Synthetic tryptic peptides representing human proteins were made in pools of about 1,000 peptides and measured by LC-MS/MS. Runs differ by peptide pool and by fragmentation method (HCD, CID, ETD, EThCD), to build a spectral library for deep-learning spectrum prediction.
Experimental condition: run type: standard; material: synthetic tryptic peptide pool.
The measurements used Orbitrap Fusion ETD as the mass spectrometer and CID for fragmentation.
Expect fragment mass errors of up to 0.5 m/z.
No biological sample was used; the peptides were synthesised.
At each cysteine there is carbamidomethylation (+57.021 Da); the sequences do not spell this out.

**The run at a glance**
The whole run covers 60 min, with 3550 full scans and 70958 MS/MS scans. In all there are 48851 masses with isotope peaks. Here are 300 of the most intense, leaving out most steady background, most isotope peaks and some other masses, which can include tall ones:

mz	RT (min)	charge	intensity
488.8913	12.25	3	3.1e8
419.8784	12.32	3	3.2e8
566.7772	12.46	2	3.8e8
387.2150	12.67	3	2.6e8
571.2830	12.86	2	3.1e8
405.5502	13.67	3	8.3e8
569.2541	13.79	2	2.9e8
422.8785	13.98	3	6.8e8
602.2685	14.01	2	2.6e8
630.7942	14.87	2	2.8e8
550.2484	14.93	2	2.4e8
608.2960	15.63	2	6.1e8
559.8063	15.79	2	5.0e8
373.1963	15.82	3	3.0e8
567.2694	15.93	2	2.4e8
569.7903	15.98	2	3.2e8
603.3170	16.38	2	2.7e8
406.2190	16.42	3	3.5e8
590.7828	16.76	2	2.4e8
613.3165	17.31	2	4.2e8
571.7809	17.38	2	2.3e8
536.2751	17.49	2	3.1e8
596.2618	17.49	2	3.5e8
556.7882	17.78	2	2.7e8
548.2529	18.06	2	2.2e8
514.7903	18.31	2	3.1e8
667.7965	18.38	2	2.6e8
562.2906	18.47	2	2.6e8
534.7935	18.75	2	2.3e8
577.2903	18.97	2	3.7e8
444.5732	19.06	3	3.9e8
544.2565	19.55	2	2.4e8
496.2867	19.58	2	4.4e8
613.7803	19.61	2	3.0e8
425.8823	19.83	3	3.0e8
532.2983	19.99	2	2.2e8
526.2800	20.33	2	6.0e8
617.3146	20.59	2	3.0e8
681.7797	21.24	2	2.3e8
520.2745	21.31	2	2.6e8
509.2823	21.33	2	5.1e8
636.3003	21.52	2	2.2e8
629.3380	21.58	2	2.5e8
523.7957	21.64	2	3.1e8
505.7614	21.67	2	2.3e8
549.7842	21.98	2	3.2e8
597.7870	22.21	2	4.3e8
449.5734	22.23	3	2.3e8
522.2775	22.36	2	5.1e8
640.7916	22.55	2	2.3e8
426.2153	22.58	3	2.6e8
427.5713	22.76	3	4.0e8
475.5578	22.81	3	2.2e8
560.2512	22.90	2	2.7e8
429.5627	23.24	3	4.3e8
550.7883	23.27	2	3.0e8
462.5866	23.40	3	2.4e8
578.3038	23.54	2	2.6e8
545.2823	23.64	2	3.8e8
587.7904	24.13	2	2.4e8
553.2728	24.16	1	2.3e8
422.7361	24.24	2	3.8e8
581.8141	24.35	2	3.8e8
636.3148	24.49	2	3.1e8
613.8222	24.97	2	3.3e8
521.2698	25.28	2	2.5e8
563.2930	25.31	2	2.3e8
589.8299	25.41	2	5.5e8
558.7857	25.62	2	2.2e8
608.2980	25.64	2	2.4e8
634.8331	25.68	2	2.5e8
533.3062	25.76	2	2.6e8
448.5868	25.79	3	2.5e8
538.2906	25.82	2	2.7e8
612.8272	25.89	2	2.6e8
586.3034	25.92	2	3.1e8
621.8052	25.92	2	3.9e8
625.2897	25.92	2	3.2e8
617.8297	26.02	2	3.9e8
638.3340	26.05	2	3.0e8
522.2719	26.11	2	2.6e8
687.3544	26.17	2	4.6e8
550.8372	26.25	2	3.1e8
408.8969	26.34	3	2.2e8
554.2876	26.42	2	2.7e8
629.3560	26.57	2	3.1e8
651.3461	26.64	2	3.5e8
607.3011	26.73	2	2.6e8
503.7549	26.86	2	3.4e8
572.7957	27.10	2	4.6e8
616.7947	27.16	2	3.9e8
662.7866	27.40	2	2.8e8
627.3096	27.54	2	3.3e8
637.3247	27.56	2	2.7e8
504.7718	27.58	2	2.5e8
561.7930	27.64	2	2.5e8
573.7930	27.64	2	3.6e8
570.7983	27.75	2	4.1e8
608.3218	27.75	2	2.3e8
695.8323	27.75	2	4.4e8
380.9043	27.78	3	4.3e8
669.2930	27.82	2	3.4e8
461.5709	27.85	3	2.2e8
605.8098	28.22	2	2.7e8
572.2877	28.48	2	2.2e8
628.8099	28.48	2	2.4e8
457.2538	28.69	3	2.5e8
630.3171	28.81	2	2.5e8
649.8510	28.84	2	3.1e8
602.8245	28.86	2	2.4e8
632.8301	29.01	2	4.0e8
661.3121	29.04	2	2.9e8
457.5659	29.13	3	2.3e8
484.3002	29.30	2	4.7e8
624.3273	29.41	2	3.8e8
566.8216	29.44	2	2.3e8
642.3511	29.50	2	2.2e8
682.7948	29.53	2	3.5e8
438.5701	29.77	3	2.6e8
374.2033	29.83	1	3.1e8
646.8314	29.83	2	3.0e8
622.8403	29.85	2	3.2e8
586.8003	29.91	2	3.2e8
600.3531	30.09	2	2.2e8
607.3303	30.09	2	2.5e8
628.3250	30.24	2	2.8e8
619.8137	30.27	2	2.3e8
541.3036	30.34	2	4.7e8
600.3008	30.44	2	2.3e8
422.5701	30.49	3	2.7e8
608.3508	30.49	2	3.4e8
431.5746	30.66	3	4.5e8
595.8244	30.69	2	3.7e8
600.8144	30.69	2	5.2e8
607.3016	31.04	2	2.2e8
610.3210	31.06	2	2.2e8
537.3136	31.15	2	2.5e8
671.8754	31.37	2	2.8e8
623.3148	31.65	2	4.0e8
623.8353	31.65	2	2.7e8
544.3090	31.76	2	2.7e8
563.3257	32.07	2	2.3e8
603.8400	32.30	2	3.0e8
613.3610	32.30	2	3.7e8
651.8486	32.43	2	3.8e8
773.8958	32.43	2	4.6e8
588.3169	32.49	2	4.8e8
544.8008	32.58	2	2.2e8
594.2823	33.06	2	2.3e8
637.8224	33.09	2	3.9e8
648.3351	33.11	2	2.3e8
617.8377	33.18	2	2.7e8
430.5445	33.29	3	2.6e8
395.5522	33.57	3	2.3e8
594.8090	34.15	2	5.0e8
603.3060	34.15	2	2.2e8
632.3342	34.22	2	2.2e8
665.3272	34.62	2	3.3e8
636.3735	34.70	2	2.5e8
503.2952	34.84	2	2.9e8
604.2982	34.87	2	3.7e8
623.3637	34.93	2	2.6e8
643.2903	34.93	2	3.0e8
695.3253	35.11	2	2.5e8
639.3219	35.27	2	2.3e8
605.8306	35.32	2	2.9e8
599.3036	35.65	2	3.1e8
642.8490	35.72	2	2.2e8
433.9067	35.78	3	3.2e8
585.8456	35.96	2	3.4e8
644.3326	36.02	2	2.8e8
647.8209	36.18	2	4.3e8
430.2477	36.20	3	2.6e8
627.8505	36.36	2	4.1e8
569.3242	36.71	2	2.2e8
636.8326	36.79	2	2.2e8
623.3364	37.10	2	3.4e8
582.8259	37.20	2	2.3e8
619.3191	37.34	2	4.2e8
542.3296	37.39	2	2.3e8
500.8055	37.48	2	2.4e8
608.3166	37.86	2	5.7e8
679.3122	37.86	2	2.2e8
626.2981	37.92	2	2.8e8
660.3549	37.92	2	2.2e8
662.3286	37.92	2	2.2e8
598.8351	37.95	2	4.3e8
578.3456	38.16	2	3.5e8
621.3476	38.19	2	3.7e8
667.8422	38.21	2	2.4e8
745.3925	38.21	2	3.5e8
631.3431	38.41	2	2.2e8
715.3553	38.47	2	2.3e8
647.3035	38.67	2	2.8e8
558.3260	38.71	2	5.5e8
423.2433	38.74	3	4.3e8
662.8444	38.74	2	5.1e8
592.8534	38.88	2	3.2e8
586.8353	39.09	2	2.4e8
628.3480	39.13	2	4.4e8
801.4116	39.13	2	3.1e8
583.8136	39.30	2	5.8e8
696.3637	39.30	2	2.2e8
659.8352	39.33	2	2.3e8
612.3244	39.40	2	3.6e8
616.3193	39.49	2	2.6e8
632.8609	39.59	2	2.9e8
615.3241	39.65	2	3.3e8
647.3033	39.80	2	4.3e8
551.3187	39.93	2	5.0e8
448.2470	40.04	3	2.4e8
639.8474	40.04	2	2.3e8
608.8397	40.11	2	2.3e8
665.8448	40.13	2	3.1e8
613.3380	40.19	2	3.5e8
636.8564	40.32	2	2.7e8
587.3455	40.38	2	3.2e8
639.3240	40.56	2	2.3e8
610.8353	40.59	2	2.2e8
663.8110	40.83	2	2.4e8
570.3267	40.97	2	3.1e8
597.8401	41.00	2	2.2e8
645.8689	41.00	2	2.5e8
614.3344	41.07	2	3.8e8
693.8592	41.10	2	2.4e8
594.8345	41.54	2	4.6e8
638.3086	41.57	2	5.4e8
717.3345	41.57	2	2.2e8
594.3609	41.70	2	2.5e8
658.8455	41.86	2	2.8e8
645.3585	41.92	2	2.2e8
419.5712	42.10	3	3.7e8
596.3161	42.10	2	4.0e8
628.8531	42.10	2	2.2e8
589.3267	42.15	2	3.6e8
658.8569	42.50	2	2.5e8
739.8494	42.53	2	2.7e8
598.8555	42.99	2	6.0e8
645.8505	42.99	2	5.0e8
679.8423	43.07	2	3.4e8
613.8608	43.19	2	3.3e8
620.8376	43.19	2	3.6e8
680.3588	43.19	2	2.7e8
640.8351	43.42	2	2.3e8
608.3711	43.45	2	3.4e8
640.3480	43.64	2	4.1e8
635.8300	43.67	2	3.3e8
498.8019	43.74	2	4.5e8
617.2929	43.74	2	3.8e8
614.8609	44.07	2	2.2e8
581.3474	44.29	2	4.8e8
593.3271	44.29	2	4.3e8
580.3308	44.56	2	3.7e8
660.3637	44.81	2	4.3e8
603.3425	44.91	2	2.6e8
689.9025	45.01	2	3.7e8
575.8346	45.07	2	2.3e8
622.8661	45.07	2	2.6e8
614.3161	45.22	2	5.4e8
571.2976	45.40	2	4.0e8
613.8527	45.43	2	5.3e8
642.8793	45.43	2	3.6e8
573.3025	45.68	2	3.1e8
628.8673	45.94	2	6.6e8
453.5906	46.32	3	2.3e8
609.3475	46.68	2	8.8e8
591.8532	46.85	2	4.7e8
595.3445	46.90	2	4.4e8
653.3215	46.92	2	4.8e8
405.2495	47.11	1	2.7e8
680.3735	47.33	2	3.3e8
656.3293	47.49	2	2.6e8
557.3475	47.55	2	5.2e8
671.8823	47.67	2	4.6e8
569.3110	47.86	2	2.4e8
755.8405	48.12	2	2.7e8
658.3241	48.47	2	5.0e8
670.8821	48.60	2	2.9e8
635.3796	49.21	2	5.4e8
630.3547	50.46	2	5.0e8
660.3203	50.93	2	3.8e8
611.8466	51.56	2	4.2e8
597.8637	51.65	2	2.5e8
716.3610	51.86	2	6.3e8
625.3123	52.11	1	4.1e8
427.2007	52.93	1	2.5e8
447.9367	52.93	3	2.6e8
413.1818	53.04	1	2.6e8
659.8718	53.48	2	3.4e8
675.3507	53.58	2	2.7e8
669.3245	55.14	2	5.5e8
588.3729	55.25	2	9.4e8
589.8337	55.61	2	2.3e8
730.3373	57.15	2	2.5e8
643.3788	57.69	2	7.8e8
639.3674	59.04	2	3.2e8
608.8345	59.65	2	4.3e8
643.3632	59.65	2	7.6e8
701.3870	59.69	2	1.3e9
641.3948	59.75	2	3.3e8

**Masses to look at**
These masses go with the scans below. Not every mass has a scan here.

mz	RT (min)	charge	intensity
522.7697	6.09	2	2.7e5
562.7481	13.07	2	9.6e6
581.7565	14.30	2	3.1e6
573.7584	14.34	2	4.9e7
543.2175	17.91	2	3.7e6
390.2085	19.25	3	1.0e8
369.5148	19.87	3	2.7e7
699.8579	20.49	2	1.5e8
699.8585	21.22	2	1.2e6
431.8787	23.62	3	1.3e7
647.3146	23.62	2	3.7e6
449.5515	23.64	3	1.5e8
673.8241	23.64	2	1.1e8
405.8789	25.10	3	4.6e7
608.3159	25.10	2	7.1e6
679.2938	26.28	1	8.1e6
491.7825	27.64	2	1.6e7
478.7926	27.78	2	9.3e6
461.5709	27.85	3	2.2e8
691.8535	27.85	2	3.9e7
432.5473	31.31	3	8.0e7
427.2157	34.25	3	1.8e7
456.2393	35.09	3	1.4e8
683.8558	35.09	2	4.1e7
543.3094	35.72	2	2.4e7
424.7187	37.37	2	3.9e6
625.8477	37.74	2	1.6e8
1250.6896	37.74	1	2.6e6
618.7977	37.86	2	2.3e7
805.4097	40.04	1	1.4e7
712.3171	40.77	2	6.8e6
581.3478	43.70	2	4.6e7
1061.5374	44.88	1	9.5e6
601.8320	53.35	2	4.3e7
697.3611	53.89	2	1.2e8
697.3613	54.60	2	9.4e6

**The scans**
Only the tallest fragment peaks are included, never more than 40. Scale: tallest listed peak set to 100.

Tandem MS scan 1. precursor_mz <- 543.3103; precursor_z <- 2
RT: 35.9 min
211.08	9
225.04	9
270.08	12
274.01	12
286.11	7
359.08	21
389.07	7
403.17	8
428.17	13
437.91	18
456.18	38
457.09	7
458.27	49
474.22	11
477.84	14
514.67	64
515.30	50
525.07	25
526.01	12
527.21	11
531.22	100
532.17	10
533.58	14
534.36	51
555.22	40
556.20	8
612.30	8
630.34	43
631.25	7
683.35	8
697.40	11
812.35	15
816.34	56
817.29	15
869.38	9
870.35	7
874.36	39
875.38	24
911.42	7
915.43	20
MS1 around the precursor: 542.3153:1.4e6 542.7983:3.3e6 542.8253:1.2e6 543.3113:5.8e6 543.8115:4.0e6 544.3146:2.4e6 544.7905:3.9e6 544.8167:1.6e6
Top hit: VAVWVGAEVR
Match confidence: 0.99
Peak assignments: 274.01: y2, 403.17: y3, 474.22: y4, 531.22: y5, 630.34: y6, 816.34: y7, 915.43: y8, 458.27: y8^2, 270.08: b3, 456.18: b4, 555.22: b5, 683.35: b7, 812.35: b8, 911.42: b9, 428.17: a4, 534.36: precursor-H2O^2, 532.17: y5 isotope, 556.20: b5 isotope, 631.25: y6 isotope, 817.29: y7 isotope

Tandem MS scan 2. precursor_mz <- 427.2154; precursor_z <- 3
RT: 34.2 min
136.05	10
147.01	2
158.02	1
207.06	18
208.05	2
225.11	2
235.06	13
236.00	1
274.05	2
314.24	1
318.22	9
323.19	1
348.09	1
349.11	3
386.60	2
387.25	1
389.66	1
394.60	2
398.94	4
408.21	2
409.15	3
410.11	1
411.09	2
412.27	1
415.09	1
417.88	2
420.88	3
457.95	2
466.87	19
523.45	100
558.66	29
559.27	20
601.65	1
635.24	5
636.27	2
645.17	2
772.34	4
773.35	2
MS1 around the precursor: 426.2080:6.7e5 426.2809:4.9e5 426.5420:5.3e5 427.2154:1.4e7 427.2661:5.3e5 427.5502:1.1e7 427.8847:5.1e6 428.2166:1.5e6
Top hit: YAICHPLMFK
Match confidence: 0.99
Peak assignments: 635.24: y5, 318.22: y5^2, 772.34: y6, 386.60: y6^2, 466.87: y7^2, 523.45: y8^2, 349.11: y8^3, 558.66: y9^2, 235.06: b2, 645.17: b5, 207.06: a2, 136.05: Imm-Y, 636.27: y5 isotope, 773.35: y6 isotope

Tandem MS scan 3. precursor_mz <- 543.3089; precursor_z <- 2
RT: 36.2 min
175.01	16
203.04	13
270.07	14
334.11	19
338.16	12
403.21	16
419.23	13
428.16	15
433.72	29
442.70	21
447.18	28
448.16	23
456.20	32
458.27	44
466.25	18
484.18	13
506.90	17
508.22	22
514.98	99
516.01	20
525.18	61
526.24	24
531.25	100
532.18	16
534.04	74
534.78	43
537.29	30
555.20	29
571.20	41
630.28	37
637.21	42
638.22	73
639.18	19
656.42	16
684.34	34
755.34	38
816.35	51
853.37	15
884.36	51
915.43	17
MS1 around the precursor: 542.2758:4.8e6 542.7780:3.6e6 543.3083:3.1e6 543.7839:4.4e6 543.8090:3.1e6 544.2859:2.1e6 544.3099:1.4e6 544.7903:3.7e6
The same precursor as scan 1 and at about the same time. Recurring here: that scan's b4, b5, y3, y5, y6, y7, y8 and y8^2.
Top hit: VAVWVGAEVR
Match confidence: 0.99
Peak assignments: 175.01: y1, 403.21: y3, 531.25: y5, 630.28: y6, 816.35: y7, 915.43: y8, 458.27: y8^2, 270.07: b3, 456.20: b4, 555.20: b5, 537.29: b5-H2O, 428.16: a4, 534.04: precursor-H2O^2, 532.18: y5 isotope

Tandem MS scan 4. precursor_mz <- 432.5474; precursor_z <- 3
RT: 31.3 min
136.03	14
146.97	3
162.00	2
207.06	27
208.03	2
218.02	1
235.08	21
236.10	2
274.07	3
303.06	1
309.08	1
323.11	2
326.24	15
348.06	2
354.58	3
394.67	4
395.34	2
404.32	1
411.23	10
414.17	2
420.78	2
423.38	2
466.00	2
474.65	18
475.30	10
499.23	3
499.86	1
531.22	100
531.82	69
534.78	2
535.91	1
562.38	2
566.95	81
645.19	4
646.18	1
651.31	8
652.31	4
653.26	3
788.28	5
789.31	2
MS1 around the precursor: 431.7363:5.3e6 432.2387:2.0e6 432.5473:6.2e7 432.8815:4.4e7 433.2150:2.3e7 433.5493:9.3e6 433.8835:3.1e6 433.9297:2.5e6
Compared with scan 2, this peptide measures about 16.00 Da heavier. The peaks in common include scan 2's b2 and b5. Shifted by that mass, divided by the ion's charge: scan 2's y5 to 651.31, y5^2 to 326.24, y6 to 788.28, y6^2 to 394.67, y7^2 to 474.65.
Top hit: YAICHPLM(ox)FK
Match confidence: 0.99
Peak assignments: 146.97: y1, 651.31: y5, 326.24: y5^2, 788.28: y6, 394.67: y6^2, 474.65: y7^2, 531.22: y8^2, 354.58: y8^3, 566.95: y9^2, 235.08: b2, 645.19: b5, 207.06: a2, 136.03: Imm-Y, 646.18: b5 isotope, 652.31: y5 isotope, 789.31: y6 isotope

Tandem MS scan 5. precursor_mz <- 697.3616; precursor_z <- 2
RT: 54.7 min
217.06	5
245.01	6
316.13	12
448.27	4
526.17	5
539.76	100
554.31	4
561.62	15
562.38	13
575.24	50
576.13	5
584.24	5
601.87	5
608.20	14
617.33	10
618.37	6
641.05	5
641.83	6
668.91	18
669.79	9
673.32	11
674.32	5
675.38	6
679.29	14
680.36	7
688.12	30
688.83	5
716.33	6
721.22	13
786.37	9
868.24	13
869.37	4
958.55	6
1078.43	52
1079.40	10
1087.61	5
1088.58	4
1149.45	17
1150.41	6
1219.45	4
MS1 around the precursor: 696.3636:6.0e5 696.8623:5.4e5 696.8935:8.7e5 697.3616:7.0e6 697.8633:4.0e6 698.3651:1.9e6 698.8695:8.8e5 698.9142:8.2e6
Top hit: MLAPLFLCCLR
Match confidence: 0.99
Peak assignments: 448.27: y3, 608.20: y4, 721.22: y5, 868.24: y6, 1078.43: y8, 539.76: y8^2, 1149.45: y9, 575.24: y9^2, 245.01: b2, 316.13: b3, 526.17: b5, 673.32: b6, 786.37: b7, 1219.45: b10, 217.06: a2, 688.12: precursor-H2O^2, 674.32: b6 isotope, 869.37: y6 isotope, 1079.40: y8 isotope, 1150.41: y9 isotope

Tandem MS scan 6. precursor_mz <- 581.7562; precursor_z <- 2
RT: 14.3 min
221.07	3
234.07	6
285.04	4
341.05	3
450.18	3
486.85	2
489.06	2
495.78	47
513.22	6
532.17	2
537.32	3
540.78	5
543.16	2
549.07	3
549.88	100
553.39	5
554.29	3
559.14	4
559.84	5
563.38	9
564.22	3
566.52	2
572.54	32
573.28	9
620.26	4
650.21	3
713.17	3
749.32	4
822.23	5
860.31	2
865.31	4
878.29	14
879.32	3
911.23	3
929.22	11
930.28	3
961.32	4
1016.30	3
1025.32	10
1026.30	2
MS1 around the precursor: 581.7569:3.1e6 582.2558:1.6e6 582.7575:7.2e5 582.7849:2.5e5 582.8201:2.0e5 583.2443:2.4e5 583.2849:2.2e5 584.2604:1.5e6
Top hit: HM(ox)EEGLSESK
Match confidence: 0.99
Peak assignments: 234.07: y2, 450.18: y4, 563.38: y5, 620.26: y6, 749.32: y7, 878.29: y8, 1025.32: y9, 513.22: y9^2, 285.04: b2, 543.16: b4, 713.17: b6, 929.22: b8, 1016.30: b9, 860.31: y8-H2O, 911.23: b8-H2O, 572.54: precursor-H2O^2, 564.22: y5 isotope, 879.32: y8 isotope, 930.28: b8 isotope, 1026.30: y9 isotope

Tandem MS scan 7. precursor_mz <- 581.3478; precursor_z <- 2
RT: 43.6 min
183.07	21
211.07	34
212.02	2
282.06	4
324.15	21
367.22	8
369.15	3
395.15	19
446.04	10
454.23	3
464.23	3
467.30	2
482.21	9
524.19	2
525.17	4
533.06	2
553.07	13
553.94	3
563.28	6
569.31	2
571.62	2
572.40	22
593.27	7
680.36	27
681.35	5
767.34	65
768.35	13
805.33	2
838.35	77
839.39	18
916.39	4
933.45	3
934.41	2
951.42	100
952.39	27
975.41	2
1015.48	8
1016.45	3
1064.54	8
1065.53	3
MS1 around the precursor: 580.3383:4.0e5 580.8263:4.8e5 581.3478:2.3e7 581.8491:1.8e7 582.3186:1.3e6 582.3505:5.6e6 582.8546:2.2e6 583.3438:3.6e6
Top hit: SLPASLSFLVK
Match confidence: 0.25
Other contenders: SLPALSSFLVK 0.15; another sequence or form 0.60
Peak assignments, taking the likeliest candidate: 593.27: y5, 369.15: b4, 569.31: b6, 916.39: b9, 1015.48: b10, 183.07: b2-H2O, 572.40: precursor-H2O^2, 1016.45: b10 isotope

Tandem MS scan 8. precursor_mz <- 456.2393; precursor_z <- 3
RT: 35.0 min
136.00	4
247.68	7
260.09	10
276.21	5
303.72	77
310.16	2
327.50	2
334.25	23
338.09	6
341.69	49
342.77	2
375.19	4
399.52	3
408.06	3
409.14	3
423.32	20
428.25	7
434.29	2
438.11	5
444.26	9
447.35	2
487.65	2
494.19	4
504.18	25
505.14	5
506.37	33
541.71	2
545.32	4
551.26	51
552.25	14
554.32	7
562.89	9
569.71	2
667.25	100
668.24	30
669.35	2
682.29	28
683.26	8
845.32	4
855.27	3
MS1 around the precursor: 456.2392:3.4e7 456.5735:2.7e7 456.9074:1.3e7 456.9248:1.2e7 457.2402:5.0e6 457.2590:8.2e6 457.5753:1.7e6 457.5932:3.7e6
Top hit: ELLRGMYEDLK
Match confidence: 0.99
Peak assignments: 260.09: y2, 375.19: y3, 504.18: y4, 667.25: y5, 334.25: y5^2, 399.52: y6^2, 855.27: y7, 428.25: y7^2, 506.37: y8^2, 562.89: y9^2, 494.19: b4-H2O, 551.26: b5-H2O, 276.21: b5-H2O^2, 682.29: b6-H2O, 341.69: b6-H2O^2, 845.32: b7-H2O, 423.32: b7-H2O^2, 487.65: b8-H2O^2, 545.32: b9-H2O^2, 136.00: Imm-Y, 505.14: y4 isotope, 552.25: b5-H2O isotope, 668.24: y5 isotope, 683.26: b6-H2O isotope

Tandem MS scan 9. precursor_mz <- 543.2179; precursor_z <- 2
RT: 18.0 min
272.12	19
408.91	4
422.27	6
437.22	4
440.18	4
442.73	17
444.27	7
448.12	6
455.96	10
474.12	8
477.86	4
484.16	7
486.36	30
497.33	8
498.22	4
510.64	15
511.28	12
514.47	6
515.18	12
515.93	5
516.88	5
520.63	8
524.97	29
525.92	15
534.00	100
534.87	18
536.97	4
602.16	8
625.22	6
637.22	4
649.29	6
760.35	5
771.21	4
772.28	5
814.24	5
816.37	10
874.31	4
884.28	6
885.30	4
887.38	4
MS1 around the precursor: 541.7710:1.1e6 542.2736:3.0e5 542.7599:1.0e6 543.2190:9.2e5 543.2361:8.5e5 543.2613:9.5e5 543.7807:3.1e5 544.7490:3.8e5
Top hit: not identified

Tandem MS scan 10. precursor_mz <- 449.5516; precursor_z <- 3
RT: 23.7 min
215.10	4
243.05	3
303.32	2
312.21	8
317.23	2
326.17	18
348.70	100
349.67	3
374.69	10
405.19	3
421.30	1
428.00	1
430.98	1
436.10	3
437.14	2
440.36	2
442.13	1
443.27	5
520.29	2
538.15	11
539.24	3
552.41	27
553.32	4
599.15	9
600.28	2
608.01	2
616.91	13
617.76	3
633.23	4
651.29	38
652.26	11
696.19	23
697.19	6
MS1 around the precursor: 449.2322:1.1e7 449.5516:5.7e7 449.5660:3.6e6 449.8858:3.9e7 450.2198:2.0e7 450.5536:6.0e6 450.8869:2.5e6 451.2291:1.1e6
Top hit: IHTGELPYECK
Match confidence: 0.99
Peak assignments: 436.10: y3, 599.15: y4, 696.19: y5, 348.70: y5^2, 405.19: y6^2, 538.15: b5, 651.29: b6, 326.17: b6^2, 374.69: b7^2, 633.23: b6-H2O, 317.23: b6-H2O^2, 539.24: b5 isotope, 600.28: y4 isotope, 652.26: b6 isotope, 697.19: y5 isotope

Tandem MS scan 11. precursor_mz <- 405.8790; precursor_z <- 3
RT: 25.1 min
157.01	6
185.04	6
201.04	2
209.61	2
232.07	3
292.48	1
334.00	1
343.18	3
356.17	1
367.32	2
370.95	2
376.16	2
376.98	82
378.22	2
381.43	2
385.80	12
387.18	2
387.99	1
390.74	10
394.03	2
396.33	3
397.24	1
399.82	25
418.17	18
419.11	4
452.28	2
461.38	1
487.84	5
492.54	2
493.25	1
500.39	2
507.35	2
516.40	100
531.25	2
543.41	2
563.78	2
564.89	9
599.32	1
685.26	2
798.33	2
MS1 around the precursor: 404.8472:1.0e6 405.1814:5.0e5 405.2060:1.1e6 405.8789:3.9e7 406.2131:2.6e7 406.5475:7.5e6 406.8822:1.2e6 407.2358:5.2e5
Top hit: SPGARDTLWGR
Match confidence: 0.99
Peak assignments: 232.07: y2, 418.17: y3, 209.61: y3^2, 487.84: y8^2, 516.40: y9^2, 564.89: y10^2, 376.98: y10^3, 185.04: b2, 343.18: b7^2, 399.82: b8^2, 390.74: b8-H2O^2, 419.11: y3 isotope

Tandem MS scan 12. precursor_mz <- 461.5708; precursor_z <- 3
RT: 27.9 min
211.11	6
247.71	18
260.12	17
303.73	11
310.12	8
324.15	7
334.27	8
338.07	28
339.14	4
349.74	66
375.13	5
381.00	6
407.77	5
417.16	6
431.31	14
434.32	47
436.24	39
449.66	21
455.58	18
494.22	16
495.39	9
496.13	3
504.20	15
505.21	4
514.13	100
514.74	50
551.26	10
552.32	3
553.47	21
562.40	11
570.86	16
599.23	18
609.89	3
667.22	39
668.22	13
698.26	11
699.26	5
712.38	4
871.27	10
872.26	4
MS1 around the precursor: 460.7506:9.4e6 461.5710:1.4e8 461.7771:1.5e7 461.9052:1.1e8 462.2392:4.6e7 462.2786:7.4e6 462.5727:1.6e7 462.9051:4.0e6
Relative to scan 8, the neutral mass is about 15.99 Da heavier. The peaks in common include scan 8's y2, y3, y4, y5 and y5^2. Shifted by that mass, divided by the ion's charge: scan 8's y6^2 to 407.77, y7 to 871.27, y7^2 to 436.24, y8^2 to 514.13, y9^2 to 570.86.
Top hit: ELLRGM(ox)YEDLK
Match confidence: 0.99
Peak assignments: 260.12: y2, 375.13: y3, 504.20: y4, 667.22: y5, 334.27: y5^2, 407.77: y6^2, 871.27: y7, 436.24: y7^2, 514.13: y8^2, 570.86: y9^2, 381.00: y9^3, 562.40: b9^2, 338.07: b3-H2O, 494.22: b4-H2O, 551.26: b5-H2O, 698.26: b6-H2O, 349.74: b6-H2O^2, 431.31: b7-H2O^2, 609.89: b10-H2O^2, 455.58: precursor-H2O^3, 505.21: y4 isotope, 552.32: b5-H2O isotope, 668.22: y5 isotope, 872.26: y7 isotope

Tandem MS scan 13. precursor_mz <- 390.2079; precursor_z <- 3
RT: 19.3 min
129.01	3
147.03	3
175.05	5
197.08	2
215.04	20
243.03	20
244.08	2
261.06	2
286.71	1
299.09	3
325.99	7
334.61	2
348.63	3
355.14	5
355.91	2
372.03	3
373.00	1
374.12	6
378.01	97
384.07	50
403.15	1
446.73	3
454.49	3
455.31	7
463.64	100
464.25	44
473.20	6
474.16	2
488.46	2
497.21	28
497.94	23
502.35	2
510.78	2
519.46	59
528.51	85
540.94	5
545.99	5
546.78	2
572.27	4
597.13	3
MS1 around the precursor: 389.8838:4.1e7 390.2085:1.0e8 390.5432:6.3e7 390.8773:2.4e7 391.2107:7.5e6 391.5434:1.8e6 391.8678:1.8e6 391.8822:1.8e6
Top hit: IECGHVVLNK
Match confidence: 0.99
Peak assignments: 147.03: y1, 261.06: y2, 374.12: y3, 473.20: y4, 572.27: y5, 355.14: y6^2, 463.64: y8^2, 528.51: y9^2, 243.03: b2, 597.13: b5, 299.09: b5^2, 348.63: b6^2, 129.01: y1-H2O, 215.04: a2, 474.16: y4 isotope

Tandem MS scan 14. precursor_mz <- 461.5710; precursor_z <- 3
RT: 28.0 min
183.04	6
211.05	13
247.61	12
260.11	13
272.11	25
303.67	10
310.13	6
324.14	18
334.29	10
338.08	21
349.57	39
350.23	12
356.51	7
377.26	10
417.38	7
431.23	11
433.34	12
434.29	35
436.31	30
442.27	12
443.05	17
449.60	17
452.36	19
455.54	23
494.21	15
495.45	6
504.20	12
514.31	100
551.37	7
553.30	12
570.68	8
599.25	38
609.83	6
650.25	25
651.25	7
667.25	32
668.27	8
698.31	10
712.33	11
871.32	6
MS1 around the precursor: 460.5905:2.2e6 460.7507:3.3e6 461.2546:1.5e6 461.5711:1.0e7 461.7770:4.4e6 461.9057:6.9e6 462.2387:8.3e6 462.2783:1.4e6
Same precursor as scan 12 and at about the same time. The peaks in common include scan 12's y2, y4, y5, y5^2, y7, y7^2, y8^2 and y9^2.
Top hit: ELLRGM(ox)YEDLK
Match confidence: 0.99
Peak assignments: 260.11: y2, 504.20: y4, 667.25: y5, 334.29: y5^2, 871.32: y7, 436.31: y7^2, 514.31: y8^2, 570.68: y9^2, 650.25: y5-NH3, 338.08: b3-H2O, 494.21: b4-H2O, 551.37: b5-H2O, 698.31: b6-H2O, 349.57: b6-H2O^2, 431.23: b7-H2O^2, 553.30: b9-H2O^2, 609.83: b10-H2O^2, 455.54: precursor-H2O^3, 651.25: y5-NH3 isotope, 668.27: y5 isotope

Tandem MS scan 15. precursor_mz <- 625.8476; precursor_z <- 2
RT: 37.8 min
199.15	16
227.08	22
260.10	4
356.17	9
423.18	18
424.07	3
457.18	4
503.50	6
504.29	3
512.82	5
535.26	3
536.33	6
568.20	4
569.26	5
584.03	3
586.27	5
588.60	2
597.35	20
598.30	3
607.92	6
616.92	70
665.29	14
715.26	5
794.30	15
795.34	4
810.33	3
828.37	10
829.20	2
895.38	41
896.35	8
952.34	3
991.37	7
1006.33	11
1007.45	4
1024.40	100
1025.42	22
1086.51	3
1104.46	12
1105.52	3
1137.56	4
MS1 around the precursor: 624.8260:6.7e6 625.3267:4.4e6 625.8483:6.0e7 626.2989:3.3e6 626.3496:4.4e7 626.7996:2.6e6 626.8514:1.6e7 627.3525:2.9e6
Top hit: LLETEEIYIK
Match confidence: 0.99
Peak assignments: 260.10: y2, 423.18: y3, 536.33: y4, 665.29: y5, 794.30: y6, 895.38: y7, 1024.40: y8, 512.82: y8^2, 1137.56: y9, 227.08: b2, 356.17: b3, 457.18: b4, 586.27: b5, 715.26: b6, 828.37: b7, 991.37: b8, 1104.46: b9, 1006.33: y8-H2O, 568.20: b5-H2O, 810.33: b7-H2O, 1086.51: b9-H2O, 199.15: a2, 616.92: precursor-H2O^2, 424.07: y3 isotope, 795.34: y6 isotope, 829.20: b7 isotope, 896.35: y7 isotope, 1025.42: y8 isotope, 1105.52: b9 isotope

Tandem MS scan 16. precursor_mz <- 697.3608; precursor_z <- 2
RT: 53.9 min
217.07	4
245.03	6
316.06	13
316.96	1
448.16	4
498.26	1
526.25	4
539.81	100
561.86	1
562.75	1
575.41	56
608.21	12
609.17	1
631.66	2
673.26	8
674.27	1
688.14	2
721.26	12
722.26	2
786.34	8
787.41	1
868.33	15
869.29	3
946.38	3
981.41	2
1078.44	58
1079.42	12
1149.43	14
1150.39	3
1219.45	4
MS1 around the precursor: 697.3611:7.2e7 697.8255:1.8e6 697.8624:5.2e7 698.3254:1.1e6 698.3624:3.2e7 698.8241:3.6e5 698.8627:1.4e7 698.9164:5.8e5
The same precursor as scan 5. The peaks in common include scan 5's y3, y4, y5, y6, y8, y8^2, y9 and y9^2.
Top hit: MLAPLFLCCLR
Match confidence: 0.99
Peak assignments: 448.16: y3, 608.21: y4, 721.26: y5, 868.33: y6, 981.41: y7, 1078.44: y8, 539.81: y8^2, 1149.43: y9, 575.41: y9^2, 245.03: b2, 316.06: b3, 526.25: b5, 673.26: b6, 786.34: b7, 946.38: b8, 1219.45: b10, 217.07: a2, 688.14: precursor-H2O^2, 609.17: y4 isotope, 674.27: b6 isotope, 722.26: y5 isotope, 787.41: b7 isotope, 869.29: y6 isotope, 1079.42: y8 isotope, 1150.39: y9 isotope

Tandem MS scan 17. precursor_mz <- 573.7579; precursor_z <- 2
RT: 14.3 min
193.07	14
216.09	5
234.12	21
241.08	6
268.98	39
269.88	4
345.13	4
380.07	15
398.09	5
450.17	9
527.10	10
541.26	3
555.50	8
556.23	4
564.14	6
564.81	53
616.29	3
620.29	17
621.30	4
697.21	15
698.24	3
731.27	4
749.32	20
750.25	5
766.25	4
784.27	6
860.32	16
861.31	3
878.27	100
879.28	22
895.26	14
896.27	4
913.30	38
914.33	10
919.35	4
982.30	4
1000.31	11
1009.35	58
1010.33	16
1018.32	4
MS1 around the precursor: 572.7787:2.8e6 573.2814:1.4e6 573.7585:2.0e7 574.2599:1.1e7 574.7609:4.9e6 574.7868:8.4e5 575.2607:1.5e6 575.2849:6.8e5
Compared with scan 6, the neutral mass is about 16.00 Da lighter. Shared peaks include scan 6's y2, y4, y6, y7 and y8. Moved by the same mass: scan 6's b2 to 268.98, b4 to 527.10, b6 to 697.21, b8 to 913.30, b9 to 1000.31.
Top hit: HMEEGLSESK
Match confidence: 0.99
Peak assignments: 234.12: y2, 450.17: y4, 620.29: y6, 749.32: y7, 878.27: y8, 1009.35: y9, 268.98: b2, 398.09: b3, 527.10: b4, 697.21: b6, 784.27: b7, 913.30: b8, 1000.31: b9, 216.09: y2-H2O, 345.13: y3-H2O, 731.27: y7-H2O, 860.32: y8-H2O, 380.07: b3-H2O, 766.25: b7-H2O, 895.26: b8-H2O, 982.30: b9-H2O, 241.08: a2, 556.23: a5, 564.81: precursor-H2O^2, 621.30: y6 isotope, 698.24: b6 isotope, 750.25: y7 isotope, 879.28: y8 isotope, 896.27: b8-H2O isotope, 914.33: b8 isotope, 1010.33: y9 isotope

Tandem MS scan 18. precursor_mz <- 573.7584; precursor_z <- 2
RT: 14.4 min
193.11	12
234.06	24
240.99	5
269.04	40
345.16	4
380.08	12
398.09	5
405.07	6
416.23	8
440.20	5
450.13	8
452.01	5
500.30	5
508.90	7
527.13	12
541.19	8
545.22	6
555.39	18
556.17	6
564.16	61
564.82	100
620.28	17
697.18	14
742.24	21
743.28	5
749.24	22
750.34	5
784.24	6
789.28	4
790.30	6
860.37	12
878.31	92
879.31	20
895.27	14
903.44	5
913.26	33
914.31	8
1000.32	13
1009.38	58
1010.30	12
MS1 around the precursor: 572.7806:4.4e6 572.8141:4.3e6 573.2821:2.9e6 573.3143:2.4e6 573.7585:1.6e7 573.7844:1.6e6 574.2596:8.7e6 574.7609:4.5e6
The same precursor as scan 17 and at about the same time. Recurring here: scan 17's b8, b9, y2, y4, y6, y7, y8 and y9.
Top hit: HMEEGLSESK
Match confidence: 0.99
Peak assignments: 234.06: y2, 450.13: y4, 620.28: y6, 749.24: y7, 878.31: y8, 1009.38: y9, 269.04: b2, 398.09: b3, 527.13: b4, 697.18: b6, 784.24: b7, 913.26: b8, 1000.32: b9, 345.16: y3-H2O, 545.22: y5-H2O, 860.37: y8-H2O, 380.08: b3-H2O, 895.27: b8-H2O, 240.99: a2, 564.82: precursor-H2O^2, 750.34: y7 isotope, 879.31: y8 isotope, 914.31: b8 isotope, 1010.30: y9 isotope

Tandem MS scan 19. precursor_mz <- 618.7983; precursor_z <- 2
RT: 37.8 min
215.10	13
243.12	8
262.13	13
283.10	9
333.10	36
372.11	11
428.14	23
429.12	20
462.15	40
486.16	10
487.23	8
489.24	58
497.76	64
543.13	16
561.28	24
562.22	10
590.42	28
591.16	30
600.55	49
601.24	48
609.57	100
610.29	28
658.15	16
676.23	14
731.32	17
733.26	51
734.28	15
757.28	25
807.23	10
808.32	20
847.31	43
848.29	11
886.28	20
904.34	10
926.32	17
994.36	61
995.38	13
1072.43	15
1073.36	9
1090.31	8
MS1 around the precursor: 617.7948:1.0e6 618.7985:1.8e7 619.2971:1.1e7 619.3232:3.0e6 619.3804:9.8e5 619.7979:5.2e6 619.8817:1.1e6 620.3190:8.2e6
Top hit: EIFNGDVEWK
Match confidence: 0.99
Peak assignments: 333.10: y2, 462.15: y3, 733.26: y6, 847.31: y7, 994.36: y8, 497.76: y8^2, 243.12: b2, 904.34: b8, 1090.31: b9, 372.11: b3-H2O, 486.16: b4-H2O, 543.13: b5-H2O, 757.28: b7-H2O, 886.28: b8-H2O, 1072.43: b9-H2O, 215.10: a2, 561.28: y4 or b5, 658.15: b6-H2O or y5-H2O, 676.23: y5 or b6, 609.57: precursor-H2O^2, 734.28: y6 isotope, 848.29: y7 isotope, 995.38: y8 isotope

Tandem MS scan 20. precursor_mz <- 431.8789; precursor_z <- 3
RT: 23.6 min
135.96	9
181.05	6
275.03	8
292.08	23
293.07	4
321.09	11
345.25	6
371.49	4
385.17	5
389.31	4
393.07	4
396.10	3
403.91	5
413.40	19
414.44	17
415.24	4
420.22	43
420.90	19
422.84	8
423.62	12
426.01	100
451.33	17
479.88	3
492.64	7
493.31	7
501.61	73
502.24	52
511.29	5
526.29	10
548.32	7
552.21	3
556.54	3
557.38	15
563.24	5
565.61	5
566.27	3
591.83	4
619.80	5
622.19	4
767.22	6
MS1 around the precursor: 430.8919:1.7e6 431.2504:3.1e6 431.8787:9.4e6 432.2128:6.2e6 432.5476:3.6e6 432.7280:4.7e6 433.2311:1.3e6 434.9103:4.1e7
Top hit: YQTPDHYTLR
Match confidence: 0.99
Peak assignments: 389.31: y3, 552.21: y4, 345.25: y5^2, 451.33: y7^2, 501.61: y8^2, 292.08: b2, 393.07: b3, 275.03: b2-NH3, 426.01: precursor-H2O^3, 135.96: Imm-Y

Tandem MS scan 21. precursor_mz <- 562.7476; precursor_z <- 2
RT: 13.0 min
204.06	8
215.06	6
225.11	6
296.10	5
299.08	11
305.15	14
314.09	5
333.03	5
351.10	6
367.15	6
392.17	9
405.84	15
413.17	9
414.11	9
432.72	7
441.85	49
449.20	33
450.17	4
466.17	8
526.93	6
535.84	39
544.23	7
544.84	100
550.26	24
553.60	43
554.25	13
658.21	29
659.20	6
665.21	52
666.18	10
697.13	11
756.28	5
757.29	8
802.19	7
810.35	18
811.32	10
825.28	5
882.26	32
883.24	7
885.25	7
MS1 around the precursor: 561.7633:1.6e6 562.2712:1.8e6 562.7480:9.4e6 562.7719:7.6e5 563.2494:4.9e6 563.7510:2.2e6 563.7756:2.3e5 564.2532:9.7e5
Top hit: ELGCDTGSTGK
Match confidence: 0.99
Peak assignments: 204.06: y2, 305.15: y3, 392.17: y4, 449.20: y5, 550.26: y6, 665.21: y7, 333.03: y7^2, 825.28: y8, 413.17: y8^2, 882.26: y9, 441.85: y9^2, 432.72: y9-H2O^2, 658.21: b6-H2O, 802.19: b8-H2O, 215.06: a2, 553.60: precursor-H2O^2, 450.17: y5 isotope, 666.18: y7 isotope, 883.24: y9 isotope

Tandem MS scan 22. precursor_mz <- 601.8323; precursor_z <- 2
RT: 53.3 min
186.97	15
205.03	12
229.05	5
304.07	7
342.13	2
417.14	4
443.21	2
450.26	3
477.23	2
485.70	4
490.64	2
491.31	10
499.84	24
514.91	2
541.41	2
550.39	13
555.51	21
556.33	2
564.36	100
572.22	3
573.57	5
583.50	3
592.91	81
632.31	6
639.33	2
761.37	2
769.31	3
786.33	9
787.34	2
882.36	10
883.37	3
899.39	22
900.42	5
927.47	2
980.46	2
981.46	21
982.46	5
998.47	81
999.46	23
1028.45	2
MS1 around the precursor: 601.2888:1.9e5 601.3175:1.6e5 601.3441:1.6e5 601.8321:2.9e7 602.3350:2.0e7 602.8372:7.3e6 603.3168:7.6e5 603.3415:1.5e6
Top hit: QFLHLFLVEG
Match confidence: 0.99
Peak assignments: 205.03: y2, 304.07: y3, 417.14: y4, 564.36: y5, 927.47: y8, 639.33: b5, 786.33: b6, 899.39: b7, 450.26: b7^2, 998.47: b8, 499.84: b8^2, 186.97: y2-H2O, 769.31: b6-NH3, 882.36: b7-NH3, 980.46: b8-H2O, 981.46: b8-NH3, 592.91: precursor-H2O^2, 787.34: b6 isotope, 883.37: b7-NH3 isotope, 900.42: b7 isotope, 982.46: b8-NH3 isotope, 999.46: b8 isotope

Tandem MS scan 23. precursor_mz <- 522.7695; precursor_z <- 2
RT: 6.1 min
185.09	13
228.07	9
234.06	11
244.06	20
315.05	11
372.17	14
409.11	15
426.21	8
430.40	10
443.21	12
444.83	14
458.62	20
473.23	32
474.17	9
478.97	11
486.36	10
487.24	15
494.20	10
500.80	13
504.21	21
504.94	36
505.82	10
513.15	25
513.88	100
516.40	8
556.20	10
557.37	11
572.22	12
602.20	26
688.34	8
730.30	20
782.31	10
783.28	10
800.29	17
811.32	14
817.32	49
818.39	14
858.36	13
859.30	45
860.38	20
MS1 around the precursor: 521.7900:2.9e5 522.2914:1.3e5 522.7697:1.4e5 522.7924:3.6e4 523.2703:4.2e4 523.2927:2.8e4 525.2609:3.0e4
Top hit: AGVSQEPAASK
Match confidence: 0.99
Peak assignments: 234.06: y2, 473.23: y5, 602.20: y6, 730.30: y7, 817.32: y8, 409.11: y8^2, 487.24: y10^2, 228.07: b3, 315.05: b4, 443.21: b5, 572.22: b6, 811.32: b9, 800.29: y8-NH3, 426.21: b5-NH3, 513.88: precursor-H2O^2, 474.17: y5 isotope, 818.39: y8 isotope

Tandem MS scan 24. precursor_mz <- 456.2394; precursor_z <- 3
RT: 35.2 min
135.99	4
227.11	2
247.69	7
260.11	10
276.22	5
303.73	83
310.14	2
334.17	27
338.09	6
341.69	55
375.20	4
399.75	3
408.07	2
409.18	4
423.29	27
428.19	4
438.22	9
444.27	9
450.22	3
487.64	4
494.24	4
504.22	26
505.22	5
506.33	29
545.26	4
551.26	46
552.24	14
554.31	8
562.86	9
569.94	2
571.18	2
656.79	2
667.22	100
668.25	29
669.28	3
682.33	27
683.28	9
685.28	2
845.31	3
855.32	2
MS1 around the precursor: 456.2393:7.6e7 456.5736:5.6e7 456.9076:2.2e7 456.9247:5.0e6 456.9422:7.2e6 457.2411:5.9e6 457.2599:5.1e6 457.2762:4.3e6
The same precursor as scan 8 and at about the same time. Shared peaks include that scan's y4, y5, y5^2, y6^2, y7, y7^2, y8^2 and y9^2.
Top hit: ELLRGMYEDLK
Match confidence: 0.99
Peak assignments: 260.11: y2, 375.20: y3, 504.22: y4, 667.22: y5, 334.17: y5^2, 399.75: y6^2, 855.32: y7, 428.19: y7^2, 506.33: y8^2, 562.86: y9^2, 494.24: b4-H2O, 551.26: b5-H2O, 276.22: b5-H2O^2, 682.33: b6-H2O, 341.69: b6-H2O^2, 845.31: b7-H2O, 423.29: b7-H2O^2, 545.26: b9-H2O^2, 135.99: Imm-Y, 505.22: y4 isotope, 552.24: b5-H2O isotope, 668.25: y5 isotope, 683.28: b6-H2O isotope

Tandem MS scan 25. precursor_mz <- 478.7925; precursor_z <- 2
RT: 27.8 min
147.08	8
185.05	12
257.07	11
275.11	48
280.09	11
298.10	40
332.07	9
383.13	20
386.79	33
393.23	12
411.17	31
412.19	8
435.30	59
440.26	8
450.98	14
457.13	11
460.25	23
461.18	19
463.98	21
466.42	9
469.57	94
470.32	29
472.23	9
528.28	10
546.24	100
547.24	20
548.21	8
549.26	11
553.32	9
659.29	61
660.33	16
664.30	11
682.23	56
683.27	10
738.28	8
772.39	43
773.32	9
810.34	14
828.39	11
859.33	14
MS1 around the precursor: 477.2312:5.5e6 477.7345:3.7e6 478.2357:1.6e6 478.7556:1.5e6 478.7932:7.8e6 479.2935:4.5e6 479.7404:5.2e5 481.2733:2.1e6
Top hit: SPLLAAEKK
Match confidence: 0.99
Peak assignments: 147.08: y1, 275.11: y2, 546.24: y5, 659.29: y6, 772.39: y7, 386.79: y7^2, 435.30: y8^2, 185.05: b2, 298.10: b3, 411.17: b4, 553.32: b6, 682.23: b7, 810.34: b8, 257.07: y2-H2O, 280.09: b3-H2O, 393.23: b4-H2O, 664.30: b7-H2O, 469.57: precursor-H2O^2, 412.19: b4 isotope, 547.24: y5 isotope, 660.33: y6 isotope, 683.27: b7 isotope, 773.32: y7 isotope

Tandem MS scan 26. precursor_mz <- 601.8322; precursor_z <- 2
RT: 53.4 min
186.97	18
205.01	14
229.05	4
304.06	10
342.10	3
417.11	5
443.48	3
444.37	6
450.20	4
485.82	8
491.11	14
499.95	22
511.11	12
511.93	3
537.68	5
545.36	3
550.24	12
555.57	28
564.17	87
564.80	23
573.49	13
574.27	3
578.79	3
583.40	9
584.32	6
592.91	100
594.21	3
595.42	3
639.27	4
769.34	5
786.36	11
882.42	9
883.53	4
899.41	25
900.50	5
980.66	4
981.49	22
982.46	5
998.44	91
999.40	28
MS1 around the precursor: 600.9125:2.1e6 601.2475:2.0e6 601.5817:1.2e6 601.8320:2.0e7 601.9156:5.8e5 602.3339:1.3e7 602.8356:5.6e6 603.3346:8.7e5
The same precursor as scan 22 and at about the same time. Recurring here: that scan's b7, b7^2, b8, b8^2, y2, y3, y4 and y5.
Top hit: QFLHLFLVEG
Match confidence: 0.99
Peak assignments: 205.01: y2, 304.06: y3, 417.11: y4, 564.17: y5, 537.68: y9^2, 639.27: b5, 786.36: b6, 899.41: b7, 450.20: b7^2, 998.44: b8, 499.95: b8^2, 186.97: y2-H2O, 769.34: b6-NH3, 882.42: b7-NH3, 981.49: b8-NH3, 592.91: precursor-H2O^2, 883.53: b7-NH3 isotope, 900.50: b7 isotope, 982.46: b8-NH3 isotope, 999.40: b8 isotope

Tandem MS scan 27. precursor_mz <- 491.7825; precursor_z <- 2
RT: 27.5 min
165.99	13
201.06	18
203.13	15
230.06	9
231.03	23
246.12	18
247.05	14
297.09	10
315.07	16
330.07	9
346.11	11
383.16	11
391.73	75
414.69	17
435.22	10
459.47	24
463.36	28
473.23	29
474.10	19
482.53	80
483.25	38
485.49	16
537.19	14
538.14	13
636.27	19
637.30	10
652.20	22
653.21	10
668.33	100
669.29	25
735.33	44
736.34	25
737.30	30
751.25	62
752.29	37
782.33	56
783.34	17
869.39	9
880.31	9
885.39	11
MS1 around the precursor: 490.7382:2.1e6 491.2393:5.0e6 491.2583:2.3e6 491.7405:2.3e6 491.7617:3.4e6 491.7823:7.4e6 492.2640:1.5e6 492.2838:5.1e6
Top hit: LSNPPIDVK
Match confidence: 0.85
Other contenders: another sequence or form 0.15
Peak assignments: 246.12: y2, 668.33: y6, 782.33: y7, 391.73: y7^2, 869.39: y8, 435.22: y8^2, 201.06: b2, 315.07: b3, 737.30: b7, 297.09: b3-H2O, 482.53: precursor-H2O^2, 669.29: y6 isotope, 783.34: y7 isotope

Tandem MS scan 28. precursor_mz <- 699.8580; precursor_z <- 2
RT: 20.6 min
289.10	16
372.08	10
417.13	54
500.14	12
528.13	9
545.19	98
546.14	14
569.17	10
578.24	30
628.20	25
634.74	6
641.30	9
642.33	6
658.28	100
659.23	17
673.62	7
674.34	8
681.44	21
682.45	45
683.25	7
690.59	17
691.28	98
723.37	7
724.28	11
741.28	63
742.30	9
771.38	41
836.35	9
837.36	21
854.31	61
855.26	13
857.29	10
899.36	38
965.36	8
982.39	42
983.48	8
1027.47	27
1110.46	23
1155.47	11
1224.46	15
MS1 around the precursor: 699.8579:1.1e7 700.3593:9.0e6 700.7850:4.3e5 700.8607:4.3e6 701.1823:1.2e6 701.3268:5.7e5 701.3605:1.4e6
Top hit: DQQQQILQQNR
Match confidence: 0.99
Peak assignments: 289.10: y2, 417.13: y3, 545.19: y4, 658.28: y5, 771.38: y6, 899.36: y7, 1027.47: y8, 1155.47: y9, 578.24: y9^2, 372.08: b3, 500.14: b4, 628.20: b5, 741.28: b6, 854.31: b7, 982.39: b8, 1110.46: b9, 1224.46: b10, 528.13: y4-NH3, 641.30: y5-NH3, 723.37: b6-H2O, 724.28: b6-NH3, 836.35: b7-H2O, 837.36: b7-NH3, 965.36: b8-NH3, 690.59: precursor-H2O^2, 546.14: y4 isotope, 659.23: y5 isotope, 742.30: b6 isotope, 855.26: b7 isotope, 983.48: b8 isotope

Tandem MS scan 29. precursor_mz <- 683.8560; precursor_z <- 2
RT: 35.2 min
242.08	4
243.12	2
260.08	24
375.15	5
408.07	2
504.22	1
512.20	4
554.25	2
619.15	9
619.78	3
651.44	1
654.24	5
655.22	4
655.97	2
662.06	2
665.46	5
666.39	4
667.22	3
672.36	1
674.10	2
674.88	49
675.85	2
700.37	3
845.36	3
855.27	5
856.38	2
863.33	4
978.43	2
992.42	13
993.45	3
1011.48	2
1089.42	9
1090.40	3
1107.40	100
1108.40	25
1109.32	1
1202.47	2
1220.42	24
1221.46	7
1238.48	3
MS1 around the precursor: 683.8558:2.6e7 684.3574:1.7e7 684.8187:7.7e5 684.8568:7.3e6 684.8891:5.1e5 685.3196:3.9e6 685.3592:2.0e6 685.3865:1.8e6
The same neutral mass as scan 24, at another charge and at about the same time. Shared peaks include scan 24's y2, y3, y4 and y7.
Top hit: ELLRGMYEDLK
Match confidence: 0.99
Peak assignments: 260.08: y2, 375.15: y3, 504.22: y4, 855.27: y7, 619.15: y10^2, 512.20: b4, 700.37: b6, 863.33: b7, 992.42: b8, 1107.40: b9, 1220.42: b10, 242.08: y2-H2O, 845.36: b7-H2O, 1089.42: b9-H2O, 1202.47: b10-H2O, 674.88: precursor-H2O^2, 856.38: y7 isotope, 1108.40: b9 isotope, 1221.46: b10 isotope

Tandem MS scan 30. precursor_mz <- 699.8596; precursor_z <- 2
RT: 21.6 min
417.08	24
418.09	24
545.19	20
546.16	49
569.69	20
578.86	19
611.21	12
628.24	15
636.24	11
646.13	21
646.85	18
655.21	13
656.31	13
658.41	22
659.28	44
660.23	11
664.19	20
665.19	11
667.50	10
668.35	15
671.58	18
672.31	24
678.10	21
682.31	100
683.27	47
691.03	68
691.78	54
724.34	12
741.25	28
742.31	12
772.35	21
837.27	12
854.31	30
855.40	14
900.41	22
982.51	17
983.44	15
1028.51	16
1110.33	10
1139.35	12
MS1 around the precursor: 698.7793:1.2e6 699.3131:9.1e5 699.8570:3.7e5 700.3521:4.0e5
Same precursor as scan 28. Recurring here: that scan's b5, b6, b7, b8, b9, y3, y4 and y5.
Top hit: DQQQQILQQNR
Match confidence: 0.98
Peak assignments: 417.08: y3, 545.19: y4, 658.41: y5, 628.24: b5, 741.25: b6, 854.31: b7, 982.51: b8, 1110.33: b9, 611.21: b5-NH3, 724.34: b6-NH3, 837.27: b7-NH3, 691.03: precursor-H2O^2, 691.78: precursor-NH3^2, 742.31: b6 isotope, 855.40: b7 isotope

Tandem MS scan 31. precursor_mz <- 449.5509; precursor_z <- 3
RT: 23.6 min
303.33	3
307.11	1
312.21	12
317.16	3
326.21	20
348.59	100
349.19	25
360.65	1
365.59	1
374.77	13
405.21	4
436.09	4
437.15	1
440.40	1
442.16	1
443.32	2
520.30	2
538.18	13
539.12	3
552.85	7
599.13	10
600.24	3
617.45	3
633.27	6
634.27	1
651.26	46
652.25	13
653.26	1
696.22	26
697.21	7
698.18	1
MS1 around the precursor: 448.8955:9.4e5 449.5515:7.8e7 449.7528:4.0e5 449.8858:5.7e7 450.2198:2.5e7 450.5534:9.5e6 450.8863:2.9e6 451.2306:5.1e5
The same precursor as scan 10 and at about the same time. Shared peaks include scan 10's b6, b6^2, b7^2, y3, y4, y5, y5^2 and y6^2.
Top hit: IHTGELPYECK
Match confidence: 0.99
Peak assignments: 436.09: y3, 599.13: y4, 696.22: y5, 348.59: y5^2, 405.21: y6^2, 617.45: y10^2, 538.18: b5, 651.26: b6, 326.21: b6^2, 374.77: b7^2, 633.27: b6-H2O, 317.16: b6-H2O^2, 437.15: y3 isotope, 539.12: b5 isotope, 600.24: y4 isotope, 634.27: b6-H2O isotope, 652.25: b6 isotope, 697.21: y5 isotope

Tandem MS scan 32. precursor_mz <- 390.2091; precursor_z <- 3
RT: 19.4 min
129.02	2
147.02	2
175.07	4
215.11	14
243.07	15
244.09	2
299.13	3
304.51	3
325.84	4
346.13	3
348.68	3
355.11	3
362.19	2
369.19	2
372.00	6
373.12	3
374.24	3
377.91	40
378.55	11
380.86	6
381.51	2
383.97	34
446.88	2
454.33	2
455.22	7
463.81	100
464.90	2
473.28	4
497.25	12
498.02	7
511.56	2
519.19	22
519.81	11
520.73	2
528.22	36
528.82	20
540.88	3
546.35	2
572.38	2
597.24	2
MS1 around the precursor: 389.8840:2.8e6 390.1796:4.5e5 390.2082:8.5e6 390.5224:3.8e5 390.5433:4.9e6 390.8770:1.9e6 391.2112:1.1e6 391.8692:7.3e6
The same precursor as scan 13 and at about the same time. Shared peaks include scan 13's b5^2, b6^2, y3, y4, y5, y6^2, y8^2 and y9^2.
Top hit: IECGHVVLNK
Match confidence: 0.99
Peak assignments: 374.24: y3, 473.28: y4, 572.38: y5, 355.11: y6^2, 383.97: y7^2, 463.81: y8^2, 528.22: y9^2, 243.07: b2, 597.24: b5, 299.13: b5^2, 348.68: b6^2, 519.19: y9-H2O^2, 215.11: a2

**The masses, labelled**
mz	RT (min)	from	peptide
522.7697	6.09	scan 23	AGVSQEPAASK
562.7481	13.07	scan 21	ELGCDTGSTGK
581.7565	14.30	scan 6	HM(ox)EEGLSESK
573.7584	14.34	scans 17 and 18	HMEEGLSESK
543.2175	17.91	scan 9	not assigned
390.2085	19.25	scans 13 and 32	IECGHVVLNK
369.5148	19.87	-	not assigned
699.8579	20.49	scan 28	DQQQQILQQNR
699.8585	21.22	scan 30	DQQQQILQQNR
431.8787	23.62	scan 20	YQTPDHYTLR
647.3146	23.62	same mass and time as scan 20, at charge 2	YQTPDHYTLR
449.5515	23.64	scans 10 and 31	IHTGELPYECK
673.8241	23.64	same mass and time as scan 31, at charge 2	IHTGELPYECK
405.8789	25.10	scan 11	SPGARDTLWGR
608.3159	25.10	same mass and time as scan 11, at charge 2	SPGARDTLWGR
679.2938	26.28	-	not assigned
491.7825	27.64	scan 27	LSNPPIDVK
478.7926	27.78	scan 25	SPLLAAEKK
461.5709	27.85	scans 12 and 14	ELLRGM(ox)YEDLK
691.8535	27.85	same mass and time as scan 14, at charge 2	ELLRGM(ox)YEDLK
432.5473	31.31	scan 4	YAICHPLM(ox)FK
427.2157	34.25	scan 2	YAICHPLMFK
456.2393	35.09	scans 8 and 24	ELLRGMYEDLK
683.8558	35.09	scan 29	ELLRGMYEDLK
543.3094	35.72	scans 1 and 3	VAVWVGAEVR
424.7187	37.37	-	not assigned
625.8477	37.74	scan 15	LLETEEIYIK
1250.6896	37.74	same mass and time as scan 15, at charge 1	LLETEEIYIK
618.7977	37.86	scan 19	EIFNGDVEWK
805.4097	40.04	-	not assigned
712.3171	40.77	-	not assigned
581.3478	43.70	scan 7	SLPASLSFLVK (only a guess)
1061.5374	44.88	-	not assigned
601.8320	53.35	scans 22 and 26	QFLHLFLVEG
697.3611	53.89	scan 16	MLAPLFLCCLR
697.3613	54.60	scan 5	MLAPLFLCCLR